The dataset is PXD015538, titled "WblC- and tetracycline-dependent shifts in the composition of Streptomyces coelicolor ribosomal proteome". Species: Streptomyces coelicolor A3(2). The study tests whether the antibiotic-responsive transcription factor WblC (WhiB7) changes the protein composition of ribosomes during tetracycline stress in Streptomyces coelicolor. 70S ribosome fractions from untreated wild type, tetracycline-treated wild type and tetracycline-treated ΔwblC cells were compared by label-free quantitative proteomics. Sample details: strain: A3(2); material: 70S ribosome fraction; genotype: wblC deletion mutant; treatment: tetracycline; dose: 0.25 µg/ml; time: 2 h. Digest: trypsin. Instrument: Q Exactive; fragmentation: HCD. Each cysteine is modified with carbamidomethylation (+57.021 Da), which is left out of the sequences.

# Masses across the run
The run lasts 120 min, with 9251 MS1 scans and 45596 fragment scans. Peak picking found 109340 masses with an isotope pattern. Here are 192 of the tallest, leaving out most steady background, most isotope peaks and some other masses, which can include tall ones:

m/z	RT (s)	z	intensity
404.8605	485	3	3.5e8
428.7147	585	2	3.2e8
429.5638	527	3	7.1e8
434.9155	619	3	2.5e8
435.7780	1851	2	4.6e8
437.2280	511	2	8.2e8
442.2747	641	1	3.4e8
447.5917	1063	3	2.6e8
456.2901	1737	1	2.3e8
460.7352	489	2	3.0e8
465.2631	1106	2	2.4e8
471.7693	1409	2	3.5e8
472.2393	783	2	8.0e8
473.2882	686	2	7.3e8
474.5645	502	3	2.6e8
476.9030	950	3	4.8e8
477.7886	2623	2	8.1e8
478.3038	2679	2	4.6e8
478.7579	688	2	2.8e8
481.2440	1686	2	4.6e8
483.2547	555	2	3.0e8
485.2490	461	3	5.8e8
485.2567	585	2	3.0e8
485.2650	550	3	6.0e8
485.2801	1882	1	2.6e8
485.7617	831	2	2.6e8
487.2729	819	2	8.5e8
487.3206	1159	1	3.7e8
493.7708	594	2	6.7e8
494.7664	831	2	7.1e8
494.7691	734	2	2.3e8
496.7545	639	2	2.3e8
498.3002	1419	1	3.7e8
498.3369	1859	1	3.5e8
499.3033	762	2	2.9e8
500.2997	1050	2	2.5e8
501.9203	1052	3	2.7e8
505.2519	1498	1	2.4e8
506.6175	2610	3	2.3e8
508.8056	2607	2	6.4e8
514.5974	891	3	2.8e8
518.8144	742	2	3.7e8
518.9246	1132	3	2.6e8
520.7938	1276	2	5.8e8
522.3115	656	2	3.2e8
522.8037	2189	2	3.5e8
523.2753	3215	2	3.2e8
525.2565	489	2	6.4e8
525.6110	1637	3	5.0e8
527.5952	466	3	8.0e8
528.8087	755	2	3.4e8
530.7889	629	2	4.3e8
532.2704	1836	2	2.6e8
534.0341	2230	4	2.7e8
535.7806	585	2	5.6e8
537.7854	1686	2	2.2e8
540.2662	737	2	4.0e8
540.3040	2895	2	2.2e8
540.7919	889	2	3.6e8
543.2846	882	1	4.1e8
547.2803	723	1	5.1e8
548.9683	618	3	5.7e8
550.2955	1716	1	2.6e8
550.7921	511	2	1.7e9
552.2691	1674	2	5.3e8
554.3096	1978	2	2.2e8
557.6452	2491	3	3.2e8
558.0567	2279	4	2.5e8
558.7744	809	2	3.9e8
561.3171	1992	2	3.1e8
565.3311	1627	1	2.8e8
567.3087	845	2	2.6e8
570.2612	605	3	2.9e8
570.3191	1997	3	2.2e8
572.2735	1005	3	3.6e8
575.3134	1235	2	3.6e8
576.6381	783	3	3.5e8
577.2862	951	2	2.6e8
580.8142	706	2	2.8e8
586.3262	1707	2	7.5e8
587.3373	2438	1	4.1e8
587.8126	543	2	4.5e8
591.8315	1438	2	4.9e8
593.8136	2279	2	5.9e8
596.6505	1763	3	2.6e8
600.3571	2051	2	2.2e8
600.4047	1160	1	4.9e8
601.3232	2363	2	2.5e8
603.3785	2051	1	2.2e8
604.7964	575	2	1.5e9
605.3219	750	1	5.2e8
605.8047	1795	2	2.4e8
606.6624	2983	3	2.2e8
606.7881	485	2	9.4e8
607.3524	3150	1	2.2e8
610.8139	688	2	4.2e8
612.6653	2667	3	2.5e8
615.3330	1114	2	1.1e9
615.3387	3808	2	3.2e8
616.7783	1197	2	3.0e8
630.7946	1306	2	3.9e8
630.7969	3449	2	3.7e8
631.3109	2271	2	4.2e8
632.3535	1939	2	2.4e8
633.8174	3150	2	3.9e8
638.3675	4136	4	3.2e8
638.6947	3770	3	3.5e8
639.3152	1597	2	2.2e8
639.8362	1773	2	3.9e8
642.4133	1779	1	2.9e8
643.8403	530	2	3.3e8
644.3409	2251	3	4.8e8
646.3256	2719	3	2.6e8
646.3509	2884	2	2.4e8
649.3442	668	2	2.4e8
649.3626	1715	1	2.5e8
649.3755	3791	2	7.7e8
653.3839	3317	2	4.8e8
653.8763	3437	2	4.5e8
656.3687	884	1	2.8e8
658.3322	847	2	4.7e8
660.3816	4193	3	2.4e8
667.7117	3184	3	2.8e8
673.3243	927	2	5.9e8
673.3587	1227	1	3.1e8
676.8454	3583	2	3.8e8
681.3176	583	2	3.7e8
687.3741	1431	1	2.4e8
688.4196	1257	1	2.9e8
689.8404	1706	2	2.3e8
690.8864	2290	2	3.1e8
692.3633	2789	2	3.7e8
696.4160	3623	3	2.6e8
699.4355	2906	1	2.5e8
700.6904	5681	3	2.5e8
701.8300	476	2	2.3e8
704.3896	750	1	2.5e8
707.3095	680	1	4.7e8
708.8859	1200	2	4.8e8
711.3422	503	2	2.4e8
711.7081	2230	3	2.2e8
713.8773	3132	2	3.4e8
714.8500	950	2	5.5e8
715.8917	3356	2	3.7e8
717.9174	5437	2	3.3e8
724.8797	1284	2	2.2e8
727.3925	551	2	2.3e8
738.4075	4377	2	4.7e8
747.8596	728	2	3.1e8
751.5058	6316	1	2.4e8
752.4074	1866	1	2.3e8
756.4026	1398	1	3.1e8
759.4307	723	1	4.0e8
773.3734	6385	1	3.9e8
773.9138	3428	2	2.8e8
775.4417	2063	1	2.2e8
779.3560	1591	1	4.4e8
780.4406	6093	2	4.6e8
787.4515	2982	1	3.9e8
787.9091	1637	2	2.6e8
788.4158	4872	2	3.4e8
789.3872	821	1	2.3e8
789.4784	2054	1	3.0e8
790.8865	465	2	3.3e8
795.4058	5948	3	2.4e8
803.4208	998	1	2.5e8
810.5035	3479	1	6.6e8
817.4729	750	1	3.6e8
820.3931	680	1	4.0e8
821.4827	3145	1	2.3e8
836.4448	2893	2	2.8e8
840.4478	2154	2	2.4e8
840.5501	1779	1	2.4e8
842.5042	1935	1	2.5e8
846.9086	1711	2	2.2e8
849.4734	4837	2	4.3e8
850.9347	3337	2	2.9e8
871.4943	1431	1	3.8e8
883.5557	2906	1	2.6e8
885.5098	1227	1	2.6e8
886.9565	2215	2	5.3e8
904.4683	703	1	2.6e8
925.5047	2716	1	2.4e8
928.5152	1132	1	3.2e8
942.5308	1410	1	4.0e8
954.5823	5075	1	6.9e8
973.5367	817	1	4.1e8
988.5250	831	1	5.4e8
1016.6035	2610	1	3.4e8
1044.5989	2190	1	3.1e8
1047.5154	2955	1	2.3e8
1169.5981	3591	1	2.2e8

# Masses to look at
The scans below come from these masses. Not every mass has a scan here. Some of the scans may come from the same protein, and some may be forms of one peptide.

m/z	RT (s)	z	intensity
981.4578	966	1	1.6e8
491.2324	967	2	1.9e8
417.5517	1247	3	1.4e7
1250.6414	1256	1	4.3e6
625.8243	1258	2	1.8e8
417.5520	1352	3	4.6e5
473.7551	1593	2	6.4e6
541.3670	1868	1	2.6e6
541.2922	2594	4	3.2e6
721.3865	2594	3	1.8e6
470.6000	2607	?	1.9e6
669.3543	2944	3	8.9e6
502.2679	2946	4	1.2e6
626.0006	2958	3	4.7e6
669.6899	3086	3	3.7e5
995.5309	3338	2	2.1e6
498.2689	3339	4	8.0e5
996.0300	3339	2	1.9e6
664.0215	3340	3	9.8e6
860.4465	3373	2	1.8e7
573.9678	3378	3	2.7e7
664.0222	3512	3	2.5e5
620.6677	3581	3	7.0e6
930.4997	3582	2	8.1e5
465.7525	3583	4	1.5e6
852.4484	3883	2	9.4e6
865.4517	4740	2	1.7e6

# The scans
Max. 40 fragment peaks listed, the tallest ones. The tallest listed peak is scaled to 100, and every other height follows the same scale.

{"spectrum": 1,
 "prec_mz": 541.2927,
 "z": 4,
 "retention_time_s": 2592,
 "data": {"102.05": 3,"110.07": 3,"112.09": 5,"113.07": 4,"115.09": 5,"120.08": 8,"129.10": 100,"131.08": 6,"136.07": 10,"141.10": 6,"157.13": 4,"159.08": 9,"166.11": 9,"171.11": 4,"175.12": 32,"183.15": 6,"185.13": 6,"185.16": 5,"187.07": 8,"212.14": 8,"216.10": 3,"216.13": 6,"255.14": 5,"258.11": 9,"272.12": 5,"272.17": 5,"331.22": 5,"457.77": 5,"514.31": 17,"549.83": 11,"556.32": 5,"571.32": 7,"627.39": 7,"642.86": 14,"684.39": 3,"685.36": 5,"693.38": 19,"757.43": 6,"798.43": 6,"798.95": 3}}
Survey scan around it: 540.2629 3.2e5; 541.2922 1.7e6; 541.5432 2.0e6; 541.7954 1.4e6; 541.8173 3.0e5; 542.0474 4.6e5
Identified fragments:
175.12: y1
331.22: y2
166.11: y2^2
457.77: y7^2
514.31: y8^2
549.83: y9^2
642.86: y11^2
693.38: y12^2
757.43: y13^2
159.08: b2
556.32: y4-NH3
685.36: y5-NH3
798.43: y6-NH3
131.08: a2
258.11: GEA internal
102.05: immonium E
112.09: immonium R-NH3
Putative peptide: ASKTNM[+15.9949]KTGEALVIELERR 0.99

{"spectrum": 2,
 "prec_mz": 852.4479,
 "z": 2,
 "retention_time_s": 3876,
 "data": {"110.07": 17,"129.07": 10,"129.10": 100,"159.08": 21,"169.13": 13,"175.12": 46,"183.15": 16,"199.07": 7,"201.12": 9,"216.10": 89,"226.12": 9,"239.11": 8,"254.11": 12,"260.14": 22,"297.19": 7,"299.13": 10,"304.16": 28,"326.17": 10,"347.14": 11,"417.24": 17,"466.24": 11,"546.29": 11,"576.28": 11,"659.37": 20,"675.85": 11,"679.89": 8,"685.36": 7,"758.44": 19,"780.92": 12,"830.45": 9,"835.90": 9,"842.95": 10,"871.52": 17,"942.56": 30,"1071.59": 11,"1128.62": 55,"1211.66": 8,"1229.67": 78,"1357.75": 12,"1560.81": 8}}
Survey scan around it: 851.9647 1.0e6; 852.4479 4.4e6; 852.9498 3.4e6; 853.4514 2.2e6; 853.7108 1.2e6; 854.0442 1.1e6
Identified fragments:
175.12: y1
304.16: y2
417.24: y3
546.29: y4
659.37: y5
758.44: y6
871.52: y7
942.56: y8
1071.59: y9
1128.62: y10
1229.67: y11
1357.75: y12
216.10: b2
347.14: b3
576.28: b5
1211.66: y11-H2O
199.07: b2-NH3
159.08: TG internal
260.14: MK internal
Putative peptide: TNMKTGEALVIELER 0.99

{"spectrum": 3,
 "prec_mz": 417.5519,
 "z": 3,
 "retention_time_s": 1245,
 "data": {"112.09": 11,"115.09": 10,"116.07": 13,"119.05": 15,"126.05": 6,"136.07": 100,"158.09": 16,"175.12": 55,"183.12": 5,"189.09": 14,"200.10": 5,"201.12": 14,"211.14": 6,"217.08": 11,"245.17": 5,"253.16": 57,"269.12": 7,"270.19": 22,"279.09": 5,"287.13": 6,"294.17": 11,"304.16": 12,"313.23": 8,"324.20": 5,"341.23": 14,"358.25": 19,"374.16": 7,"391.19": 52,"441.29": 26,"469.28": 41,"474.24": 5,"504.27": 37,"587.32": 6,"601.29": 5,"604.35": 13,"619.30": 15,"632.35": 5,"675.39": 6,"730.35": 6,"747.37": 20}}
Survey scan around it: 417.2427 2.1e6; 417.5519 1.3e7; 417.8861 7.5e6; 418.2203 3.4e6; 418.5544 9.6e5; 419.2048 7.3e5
Identified fragments:
175.12: y1
304.16: y2
391.19: y3
504.27: y4
619.30: y5
270.19: b2
341.23: b3
469.28: b4
632.35: b5
747.37: b6
474.24: b8^2
158.09: y1-NH3
287.13: y2-NH3
374.16: y3-NH3
601.29: y5-H2O
253.16: b2-NH3
324.20: b3-NH3
730.35: b6-NH3
313.23: a3
441.29: a4
604.35: a5
189.09: SE-CO internal
200.10: AQ internal
201.12: LS internal
217.08: SE internal
279.09: YD internal
112.09: immonium R-NH3
136.07: immonium Y
Putative peptide: LRAQYDLSER 0.99

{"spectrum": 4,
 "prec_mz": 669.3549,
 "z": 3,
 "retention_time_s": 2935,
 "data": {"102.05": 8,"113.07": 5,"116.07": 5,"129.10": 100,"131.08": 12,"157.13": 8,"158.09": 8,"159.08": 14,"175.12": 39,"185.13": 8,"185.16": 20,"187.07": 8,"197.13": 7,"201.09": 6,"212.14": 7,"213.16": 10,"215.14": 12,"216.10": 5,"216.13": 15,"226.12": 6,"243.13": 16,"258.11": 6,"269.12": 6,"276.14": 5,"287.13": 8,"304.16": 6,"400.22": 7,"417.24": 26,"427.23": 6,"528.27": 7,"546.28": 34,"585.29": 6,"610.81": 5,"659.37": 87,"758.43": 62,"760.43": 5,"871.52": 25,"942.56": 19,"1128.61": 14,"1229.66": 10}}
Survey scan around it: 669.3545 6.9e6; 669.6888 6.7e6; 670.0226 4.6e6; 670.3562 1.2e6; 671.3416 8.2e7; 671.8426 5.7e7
Against scan 2, the neutral mass is about 302.16 Da heavier. Recurring here: that scan's y3, y4, y5, y6, y7, y8, y10 and y11.
Identified fragments:
175.12: y1
304.16: y2
417.24: y3
546.28: y4
659.37: y5
758.43: y6
871.52: y7
942.56: y8
1128.61: y10
1229.66: y11
159.08: b2
158.09: y1-NH3
287.13: y2-NH3
400.22: y3-NH3
528.27: y4-H2O
585.29: b6-CH4SO
131.08: a2
157.13: AL-CO internal
185.13: AL internal
185.16: LV-CO internal
187.07: GE internal
201.09: EA internal
213.16: LV internal
215.14: IE-CO internal
216.10: TN internal
216.13: SK internal
243.13: IE internal
258.11: GEA internal
276.14: M[+15.9949]K internal
102.05: immonium E
Putative peptide: ASKTNM[+15.9949]KTGEALVIELER 0.99

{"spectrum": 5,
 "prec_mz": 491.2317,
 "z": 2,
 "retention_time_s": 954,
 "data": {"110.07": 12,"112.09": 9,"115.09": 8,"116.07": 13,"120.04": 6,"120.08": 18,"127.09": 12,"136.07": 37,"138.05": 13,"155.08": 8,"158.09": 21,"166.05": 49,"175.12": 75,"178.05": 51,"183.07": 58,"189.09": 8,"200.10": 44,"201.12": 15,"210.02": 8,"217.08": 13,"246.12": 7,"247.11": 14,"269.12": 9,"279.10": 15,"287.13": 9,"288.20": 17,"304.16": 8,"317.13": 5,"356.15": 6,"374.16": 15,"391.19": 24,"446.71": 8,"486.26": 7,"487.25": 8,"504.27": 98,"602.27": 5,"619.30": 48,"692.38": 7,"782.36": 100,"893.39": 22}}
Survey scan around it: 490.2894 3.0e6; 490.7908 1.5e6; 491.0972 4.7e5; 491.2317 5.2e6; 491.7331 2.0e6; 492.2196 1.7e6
Relative to scan 3, the neutral mass is about 269.19 Da lighter. Recurring here: scan 3's y1, y2, y3, y4 and y5. Shifted by that mass: that scan's b4 to 200.10 (b2 here).
Identified fragments:
175.12: y1
304.16: y2
391.19: y3
504.27: y4
619.30: y5
782.36: y6
200.10: b2
158.09: y1-NH3
287.13: y2-NH3
374.16: y3-NH3
486.26: y4-H2O
487.25: y4-NH3
602.27: y5-NH3
893.39: y7-NH3
446.71: y7-H2O^2
183.07: b2-NH3
189.09: SE-CO internal
201.12: LS internal
217.08: SE internal
279.10: YD internal
112.09: immonium R-NH3
136.07: immonium Y
Putative peptide: AQYDLSER 0.99

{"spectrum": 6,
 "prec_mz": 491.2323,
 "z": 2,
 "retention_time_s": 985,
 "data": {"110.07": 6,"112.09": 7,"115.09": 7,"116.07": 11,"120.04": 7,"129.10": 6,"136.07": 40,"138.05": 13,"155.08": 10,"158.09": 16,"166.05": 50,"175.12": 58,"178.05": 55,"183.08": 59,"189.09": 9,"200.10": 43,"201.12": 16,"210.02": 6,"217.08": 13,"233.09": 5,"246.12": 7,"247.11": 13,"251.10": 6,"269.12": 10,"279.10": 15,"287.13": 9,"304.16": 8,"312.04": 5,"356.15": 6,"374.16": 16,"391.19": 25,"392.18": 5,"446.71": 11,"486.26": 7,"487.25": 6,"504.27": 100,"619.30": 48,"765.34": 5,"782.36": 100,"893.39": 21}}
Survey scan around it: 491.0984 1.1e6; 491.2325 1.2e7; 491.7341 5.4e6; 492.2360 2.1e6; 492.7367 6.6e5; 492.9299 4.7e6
Same precursor as scan 5. Shared peaks include that scan's b2, y1, y2, y3, y4, y5 and y6.
Identified fragments:
175.12: y1
304.16: y2
391.19: y3
504.27: y4
619.30: y5
782.36: y6
200.10: b2
158.09: y1-NH3
287.13: y2-NH3
374.16: y3-NH3
486.26: y4-H2O
487.25: y4-NH3
765.34: y6-NH3
893.39: y7-NH3
446.71: y7-H2O^2
183.08: b2-NH3
189.09: SE-CO internal
201.12: LS internal
217.08: SE internal
251.10: YD-CO internal
279.10: YD internal
112.09: immonium R-NH3
136.07: immonium Y
Putative peptide: AQYDLSER 0.99

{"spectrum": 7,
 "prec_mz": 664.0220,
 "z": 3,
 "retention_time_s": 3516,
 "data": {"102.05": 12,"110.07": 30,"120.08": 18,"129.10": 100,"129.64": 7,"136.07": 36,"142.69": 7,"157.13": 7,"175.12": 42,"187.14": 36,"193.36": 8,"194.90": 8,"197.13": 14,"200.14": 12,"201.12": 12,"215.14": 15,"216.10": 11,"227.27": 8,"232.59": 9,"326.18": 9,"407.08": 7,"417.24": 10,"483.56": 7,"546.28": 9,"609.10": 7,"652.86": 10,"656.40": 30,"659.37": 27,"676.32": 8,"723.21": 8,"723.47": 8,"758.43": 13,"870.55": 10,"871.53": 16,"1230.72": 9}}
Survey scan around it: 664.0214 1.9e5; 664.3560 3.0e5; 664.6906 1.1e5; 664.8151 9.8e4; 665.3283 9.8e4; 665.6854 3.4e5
Compared with scan 4, the neutral mass is about 16.00 Da lighter. The peaks in common include scan 4's y1, y3, y4, y5 and y6.
Identified fragments:
175.12: y1
417.24: y3
546.28: y4
659.37: y5
758.43: y6
102.05: immonium E
Putative peptide: ASKTNMKTGEALVIELER 0.90

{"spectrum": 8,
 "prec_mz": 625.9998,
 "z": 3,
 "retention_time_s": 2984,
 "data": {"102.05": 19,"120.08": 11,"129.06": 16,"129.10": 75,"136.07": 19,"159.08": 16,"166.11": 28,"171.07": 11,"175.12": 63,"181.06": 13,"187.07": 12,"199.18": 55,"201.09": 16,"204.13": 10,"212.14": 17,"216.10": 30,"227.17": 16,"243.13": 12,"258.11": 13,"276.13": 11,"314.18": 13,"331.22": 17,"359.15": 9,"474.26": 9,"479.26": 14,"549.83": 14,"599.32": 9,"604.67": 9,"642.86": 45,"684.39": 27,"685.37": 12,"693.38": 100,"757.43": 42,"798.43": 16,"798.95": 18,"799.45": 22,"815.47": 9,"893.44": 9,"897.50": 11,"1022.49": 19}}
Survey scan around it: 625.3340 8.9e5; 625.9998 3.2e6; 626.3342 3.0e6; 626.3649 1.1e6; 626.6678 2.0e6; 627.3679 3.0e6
Against scan 1, the neutral mass is about 286.16 Da lighter. Recurring here: that scan's y1, y2, y2^2, y9^2, y11^2, y12^2 and y13^2.
Identified fragments:
175.12: y1
331.22: y2
166.11: y2^2
815.47: y6
549.83: y9^2
642.86: y11^2
693.38: y12^2
757.43: y13^2
216.10: b2
798.43: y6-NH3
897.50: y7-NH3
604.67: parent-CH4SO^3
159.08: TG internal
187.07: GE internal
201.09: EA internal
243.13: IE internal
258.11: GEA internal
276.13: M[+15.9949]K internal
359.15: TGEA internal
102.05: immonium E
Putative peptide: TNM[+15.9949]KTGEALVIELERR 0.99

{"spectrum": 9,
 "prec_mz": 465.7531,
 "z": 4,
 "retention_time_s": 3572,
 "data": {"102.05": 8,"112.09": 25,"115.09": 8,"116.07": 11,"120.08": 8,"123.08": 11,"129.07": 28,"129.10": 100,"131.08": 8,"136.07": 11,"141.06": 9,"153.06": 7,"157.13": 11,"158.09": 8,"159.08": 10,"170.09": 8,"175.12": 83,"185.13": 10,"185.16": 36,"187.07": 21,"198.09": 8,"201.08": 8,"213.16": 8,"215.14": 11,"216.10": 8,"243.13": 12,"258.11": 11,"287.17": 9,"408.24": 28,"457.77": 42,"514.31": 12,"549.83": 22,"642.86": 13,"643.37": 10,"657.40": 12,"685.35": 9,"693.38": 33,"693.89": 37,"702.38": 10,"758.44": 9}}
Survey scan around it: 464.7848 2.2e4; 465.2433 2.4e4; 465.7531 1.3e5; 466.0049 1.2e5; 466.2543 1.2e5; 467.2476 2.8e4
Compared with scan 8, the neutral mass is about 15.99 Da lighter. Recurring here: scan 8's b2, y1, y9^2, y11^2 and y12^2.
Identified fragments:
175.12: y1
287.17: y4^2
702.38: y5
408.24: y6^2
457.77: y7^2
514.31: y8^2
549.83: y9^2
642.86: y11^2
693.38: y12^2
216.10: b2
158.09: y1-NH3
685.35: y5-NH3
198.09: b2-H2O
258.11: GEA internal
102.05: immonium E
112.09: immonium R-NH3
693.89: y12^2+i
Putative peptide: TNMKTGEALVIELERR 0.99

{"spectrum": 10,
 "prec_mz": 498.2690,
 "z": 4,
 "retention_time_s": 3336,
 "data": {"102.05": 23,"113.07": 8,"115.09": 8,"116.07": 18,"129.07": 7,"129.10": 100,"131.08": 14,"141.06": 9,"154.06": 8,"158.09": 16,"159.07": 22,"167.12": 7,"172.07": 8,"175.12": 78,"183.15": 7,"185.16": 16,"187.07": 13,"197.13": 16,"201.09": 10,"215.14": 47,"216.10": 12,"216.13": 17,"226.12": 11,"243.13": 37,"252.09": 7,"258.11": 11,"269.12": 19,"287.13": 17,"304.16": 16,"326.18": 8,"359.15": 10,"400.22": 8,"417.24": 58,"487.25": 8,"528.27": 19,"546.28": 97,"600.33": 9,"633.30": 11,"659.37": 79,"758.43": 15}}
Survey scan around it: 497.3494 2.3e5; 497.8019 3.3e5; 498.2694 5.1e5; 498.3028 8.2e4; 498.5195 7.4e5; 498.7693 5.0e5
The same neutral mass as scan 7, in a different charge state, but 3 min earlier. The peaks in common include scan 7's y1, y3, y4, y5 and y6.
Identified fragments:
175.12: y1
304.16: y2
417.24: y3
546.28: y4
659.37: y5
758.43: y6
159.07: b2
633.30: b6
158.09: y1-NH3
287.13: y2-NH3
400.22: y3-NH3
528.27: y4-H2O
141.06: b2-H2O
131.08: a2
187.07: GE internal
201.09: EA internal
215.14: IE-CO internal
216.10: TN internal
216.13: SK internal
243.13: IE internal
258.11: GEA internal
359.15: TGEA internal
102.05: immonium E
Putative peptide: ASKTNMKTGEALVIELER 0.90

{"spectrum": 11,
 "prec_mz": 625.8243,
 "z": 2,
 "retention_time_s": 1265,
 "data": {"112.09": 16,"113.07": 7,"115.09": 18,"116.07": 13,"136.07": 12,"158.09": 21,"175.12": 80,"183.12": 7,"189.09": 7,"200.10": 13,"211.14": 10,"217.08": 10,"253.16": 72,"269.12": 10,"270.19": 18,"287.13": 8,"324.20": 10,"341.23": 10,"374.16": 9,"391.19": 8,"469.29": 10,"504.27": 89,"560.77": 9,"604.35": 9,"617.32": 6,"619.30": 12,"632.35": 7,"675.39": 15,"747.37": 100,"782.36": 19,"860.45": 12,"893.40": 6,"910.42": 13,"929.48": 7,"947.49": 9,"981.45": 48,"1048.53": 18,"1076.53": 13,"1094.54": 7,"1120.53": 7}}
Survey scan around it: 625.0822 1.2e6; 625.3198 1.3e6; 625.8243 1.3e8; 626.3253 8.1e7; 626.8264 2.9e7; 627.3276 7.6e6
Same neutral mass as scan 3, at another charge and at about the same time. Shared peaks include that scan's b3, b4, b5, b6, y1, y3, y4 and y5.
Identified fragments:
175.12: y1
391.19: y3
504.27: y4
619.30: y5
782.36: y6
910.42: y7
981.45: y8
270.19: b2
341.23: b3
469.29: b4
632.35: b5
747.37: b6
860.45: b7
947.49: b8
1076.53: b9
158.09: y1-NH3
287.13: y2-NH3
893.40: y7-NH3
1120.53: y9-NH3
560.77: y9-NH3^2
253.16: b2-NH3
324.20: b3-NH3
929.48: b8-H2O
604.35: a5
1048.53: a9
617.32: parent-NH3^2
189.09: SE-CO internal
200.10: AQ internal
217.08: SE internal
112.09: immonium R-NH3
136.07: immonium Y
Putative peptide: LRAQYDLSER 0.99

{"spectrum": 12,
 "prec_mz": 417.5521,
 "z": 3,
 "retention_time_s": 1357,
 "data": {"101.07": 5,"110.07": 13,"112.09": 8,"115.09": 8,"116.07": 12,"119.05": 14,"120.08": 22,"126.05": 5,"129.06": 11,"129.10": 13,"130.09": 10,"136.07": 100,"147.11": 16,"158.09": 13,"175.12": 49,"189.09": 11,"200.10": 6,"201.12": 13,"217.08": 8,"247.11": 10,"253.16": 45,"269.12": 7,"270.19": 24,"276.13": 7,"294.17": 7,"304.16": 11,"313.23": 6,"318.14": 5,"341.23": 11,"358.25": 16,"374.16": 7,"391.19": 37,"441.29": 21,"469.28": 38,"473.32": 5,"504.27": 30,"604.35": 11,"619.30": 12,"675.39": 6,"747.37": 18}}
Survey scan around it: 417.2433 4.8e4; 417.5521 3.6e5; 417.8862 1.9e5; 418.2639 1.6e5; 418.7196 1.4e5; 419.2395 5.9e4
Same neutral mass as scan 11, in a different charge state, but 2 min later. Shared peaks include that scan's b2, b3, b4, b6, y1, y3, y4 and y5.
Identified fragments:
175.12: y1
304.16: y2
391.19: y3
504.27: y4
619.30: y5
270.19: b2
341.23: b3
469.28: b4
747.37: b6
158.09: y1-NH3
374.16: y3-NH3
253.16: b2-NH3
313.23: a3
441.29: a4
189.09: SE-CO internal
200.10: AQ internal
201.12: LS internal
217.08: SE internal
101.07: immonium Q
112.09: immonium R-NH3
136.07: immonium Y
Putative peptide: LRAQYDLSER 0.99

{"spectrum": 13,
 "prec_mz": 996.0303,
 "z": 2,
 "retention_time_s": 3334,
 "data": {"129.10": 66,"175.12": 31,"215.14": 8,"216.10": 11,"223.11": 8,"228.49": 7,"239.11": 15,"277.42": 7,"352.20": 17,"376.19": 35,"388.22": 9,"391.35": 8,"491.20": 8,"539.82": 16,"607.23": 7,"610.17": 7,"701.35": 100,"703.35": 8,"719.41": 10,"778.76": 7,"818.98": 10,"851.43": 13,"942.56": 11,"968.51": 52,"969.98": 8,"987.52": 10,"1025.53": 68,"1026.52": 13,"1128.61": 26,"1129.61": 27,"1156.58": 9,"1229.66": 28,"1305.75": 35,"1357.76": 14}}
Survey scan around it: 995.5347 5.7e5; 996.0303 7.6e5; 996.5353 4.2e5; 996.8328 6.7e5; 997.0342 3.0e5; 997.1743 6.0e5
Identified fragments:
175.12: y1
942.56: y8
1128.61: y10
1229.66: y11
1357.76: y12
388.22: b4
1129.61: y10+i
Putative peptide: ASKTNMKTGEALVIELER isolated at M+1 0.90

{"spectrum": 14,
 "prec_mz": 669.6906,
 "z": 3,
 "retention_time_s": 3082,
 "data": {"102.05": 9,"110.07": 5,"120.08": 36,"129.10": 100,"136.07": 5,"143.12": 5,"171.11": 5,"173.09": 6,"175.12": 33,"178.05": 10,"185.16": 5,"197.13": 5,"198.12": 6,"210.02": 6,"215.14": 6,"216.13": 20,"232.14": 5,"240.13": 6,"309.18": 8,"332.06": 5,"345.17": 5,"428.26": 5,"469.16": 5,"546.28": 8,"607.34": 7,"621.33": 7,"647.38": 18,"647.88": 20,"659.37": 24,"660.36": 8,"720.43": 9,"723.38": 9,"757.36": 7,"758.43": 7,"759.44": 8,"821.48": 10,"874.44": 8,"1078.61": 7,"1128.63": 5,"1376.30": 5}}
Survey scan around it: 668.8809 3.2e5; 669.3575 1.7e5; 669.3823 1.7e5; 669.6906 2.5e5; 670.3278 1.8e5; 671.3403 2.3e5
Identified fragments:
175.12: y1
546.28: y4
659.37: y5
758.43: y6
1128.63: y10
102.05: immonium E
Putative peptide: ASKTNM[+15.9949]KTGEALVIELER isolated at M+1 0.90

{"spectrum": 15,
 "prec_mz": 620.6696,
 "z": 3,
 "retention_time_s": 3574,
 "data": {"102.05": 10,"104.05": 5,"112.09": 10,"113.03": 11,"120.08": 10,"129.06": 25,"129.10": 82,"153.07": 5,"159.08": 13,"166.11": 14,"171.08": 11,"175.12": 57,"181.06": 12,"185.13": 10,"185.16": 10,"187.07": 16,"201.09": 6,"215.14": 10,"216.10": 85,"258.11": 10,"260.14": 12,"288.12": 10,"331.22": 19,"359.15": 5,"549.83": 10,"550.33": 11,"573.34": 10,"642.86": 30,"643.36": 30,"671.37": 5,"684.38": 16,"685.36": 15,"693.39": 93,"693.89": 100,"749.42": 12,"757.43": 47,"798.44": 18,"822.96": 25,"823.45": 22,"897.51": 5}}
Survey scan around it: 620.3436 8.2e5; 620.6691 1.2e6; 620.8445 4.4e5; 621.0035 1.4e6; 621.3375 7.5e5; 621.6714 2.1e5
Same neutral mass as scan 9, in a different charge state and at about the same time. The peaks in common include scan 9's b2, y1, y9^2, y11^2 and y12^2.
Identified fragments:
175.12: y1
331.22: y2
166.11: y2^2
573.34: y4
549.83: y9^2
642.86: y11^2
693.39: y12^2
757.43: y13^2
822.96: y14^2
216.10: b2
684.38: y5-H2O
685.36: y5-NH3
798.44: y6-NH3
897.51: y7-NH3
159.08: TG internal
185.13: AL internal
187.07: GE internal
201.09: EA internal
258.11: GEA internal
260.14: MK internal
288.12: TGE internal
359.15: TGEA internal
102.05: immonium E
104.05: immonium M
112.09: immonium R-NH3
643.36: y11^2+i
693.89: y12^2+i
Putative peptide: TNMKTGEALVIELERR 0.99

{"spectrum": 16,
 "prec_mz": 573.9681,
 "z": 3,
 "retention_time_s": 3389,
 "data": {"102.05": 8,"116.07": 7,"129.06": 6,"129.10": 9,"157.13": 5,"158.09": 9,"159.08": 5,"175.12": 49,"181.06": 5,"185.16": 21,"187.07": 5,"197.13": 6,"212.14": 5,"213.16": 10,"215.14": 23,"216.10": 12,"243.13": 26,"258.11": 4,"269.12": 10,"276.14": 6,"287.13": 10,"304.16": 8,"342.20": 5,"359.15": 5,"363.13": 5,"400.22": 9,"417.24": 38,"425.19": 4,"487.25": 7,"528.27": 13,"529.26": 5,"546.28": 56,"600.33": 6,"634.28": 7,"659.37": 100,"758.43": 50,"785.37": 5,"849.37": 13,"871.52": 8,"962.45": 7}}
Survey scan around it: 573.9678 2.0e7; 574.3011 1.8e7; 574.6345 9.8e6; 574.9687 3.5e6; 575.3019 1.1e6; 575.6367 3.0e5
Relative to scan 2, the neutral mass is about 16.00 Da heavier. Recurring here: scan 2's b2, y1, y2, y3, y4, y5, y6 and y7. Moved by the same mass: that scan's b3 to 363.13.
Identified fragments:
175.12: y1
304.16: y2
417.24: y3
546.28: y4
659.37: y5
758.43: y6
871.52: y7
216.10: b2
363.13: b3
849.37: b8
425.19: b8^2
962.45: b9
158.09: y1-NH3
287.13: y2-NH3
400.22: y3-NH3
528.27: y4-H2O
785.37: b8-CH4SO
159.08: TG internal
185.16: LV-CO internal
187.07: GE internal
213.16: LV internal
215.14: IE-CO internal
243.13: IE internal
258.11: GEA internal
276.14: M[+15.9949]K internal
342.20: VIE internal
359.15: TGEA internal
102.05: immonium E
Putative peptide: TNM[+15.9949]KTGEALVIELER 0.99

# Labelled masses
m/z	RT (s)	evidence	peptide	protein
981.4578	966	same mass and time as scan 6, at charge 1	AQYDLSER	rpsD
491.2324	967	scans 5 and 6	AQYDLSER	rpsD
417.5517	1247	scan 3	LRAQYDLSER	rpsD
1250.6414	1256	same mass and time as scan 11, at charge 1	LRAQYDLSER	rpsD
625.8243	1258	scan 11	LRAQYDLSER	rpsD
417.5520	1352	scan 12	LRAQYDLSER	rpsD
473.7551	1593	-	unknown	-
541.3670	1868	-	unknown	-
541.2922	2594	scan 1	ASKTNM[+15.9949]KTGEALVIELERR	rpsD
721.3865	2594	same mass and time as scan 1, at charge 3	ASKTNM[+15.9949]KTGEALVIELERR	rpsD
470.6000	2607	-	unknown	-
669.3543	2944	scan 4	ASKTNM[+15.9949]KTGEALVIELER	rpsD
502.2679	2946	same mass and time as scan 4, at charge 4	ASKTNM[+15.9949]KTGEALVIELER	rpsD
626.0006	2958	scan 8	TNM[+15.9949]KTGEALVIELERR	rpsD
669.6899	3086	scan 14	ASKTNM[+15.9949]KTGEALVIELER isolated at M+1	rpsD
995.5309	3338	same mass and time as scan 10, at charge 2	ASKTNMKTGEALVIELER	rpsD
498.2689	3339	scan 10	ASKTNMKTGEALVIELER	rpsD
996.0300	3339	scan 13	ASKTNMKTGEALVIELER isolated at M+1	rpsD
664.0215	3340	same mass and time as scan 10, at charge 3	ASKTNMKTGEALVIELER	rpsD
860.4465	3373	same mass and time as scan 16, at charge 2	TNM[+15.9949]KTGEALVIELER	rpsD
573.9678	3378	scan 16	TNM[+15.9949]KTGEALVIELER	rpsD
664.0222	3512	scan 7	ASKTNMKTGEALVIELER	rpsD
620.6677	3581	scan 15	TNMKTGEALVIELERR	rpsD
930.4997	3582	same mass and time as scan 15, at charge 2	TNMKTGEALVIELERR	rpsD
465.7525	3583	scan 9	TNMKTGEALVIELERR	rpsD
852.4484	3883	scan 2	TNMKTGEALVIELER	rpsD
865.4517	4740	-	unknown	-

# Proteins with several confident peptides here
- Scans 1, 2, 3, 4, 5, 6, 7, 8, 9, 10, 11, 12, 13, 14, 15 and 16: 6 peptides of Small ribosomal subunit protein uS4 (rpsD, Q9KXP5). These scans cover residues 57-66 and 75-93 of its 204 residues.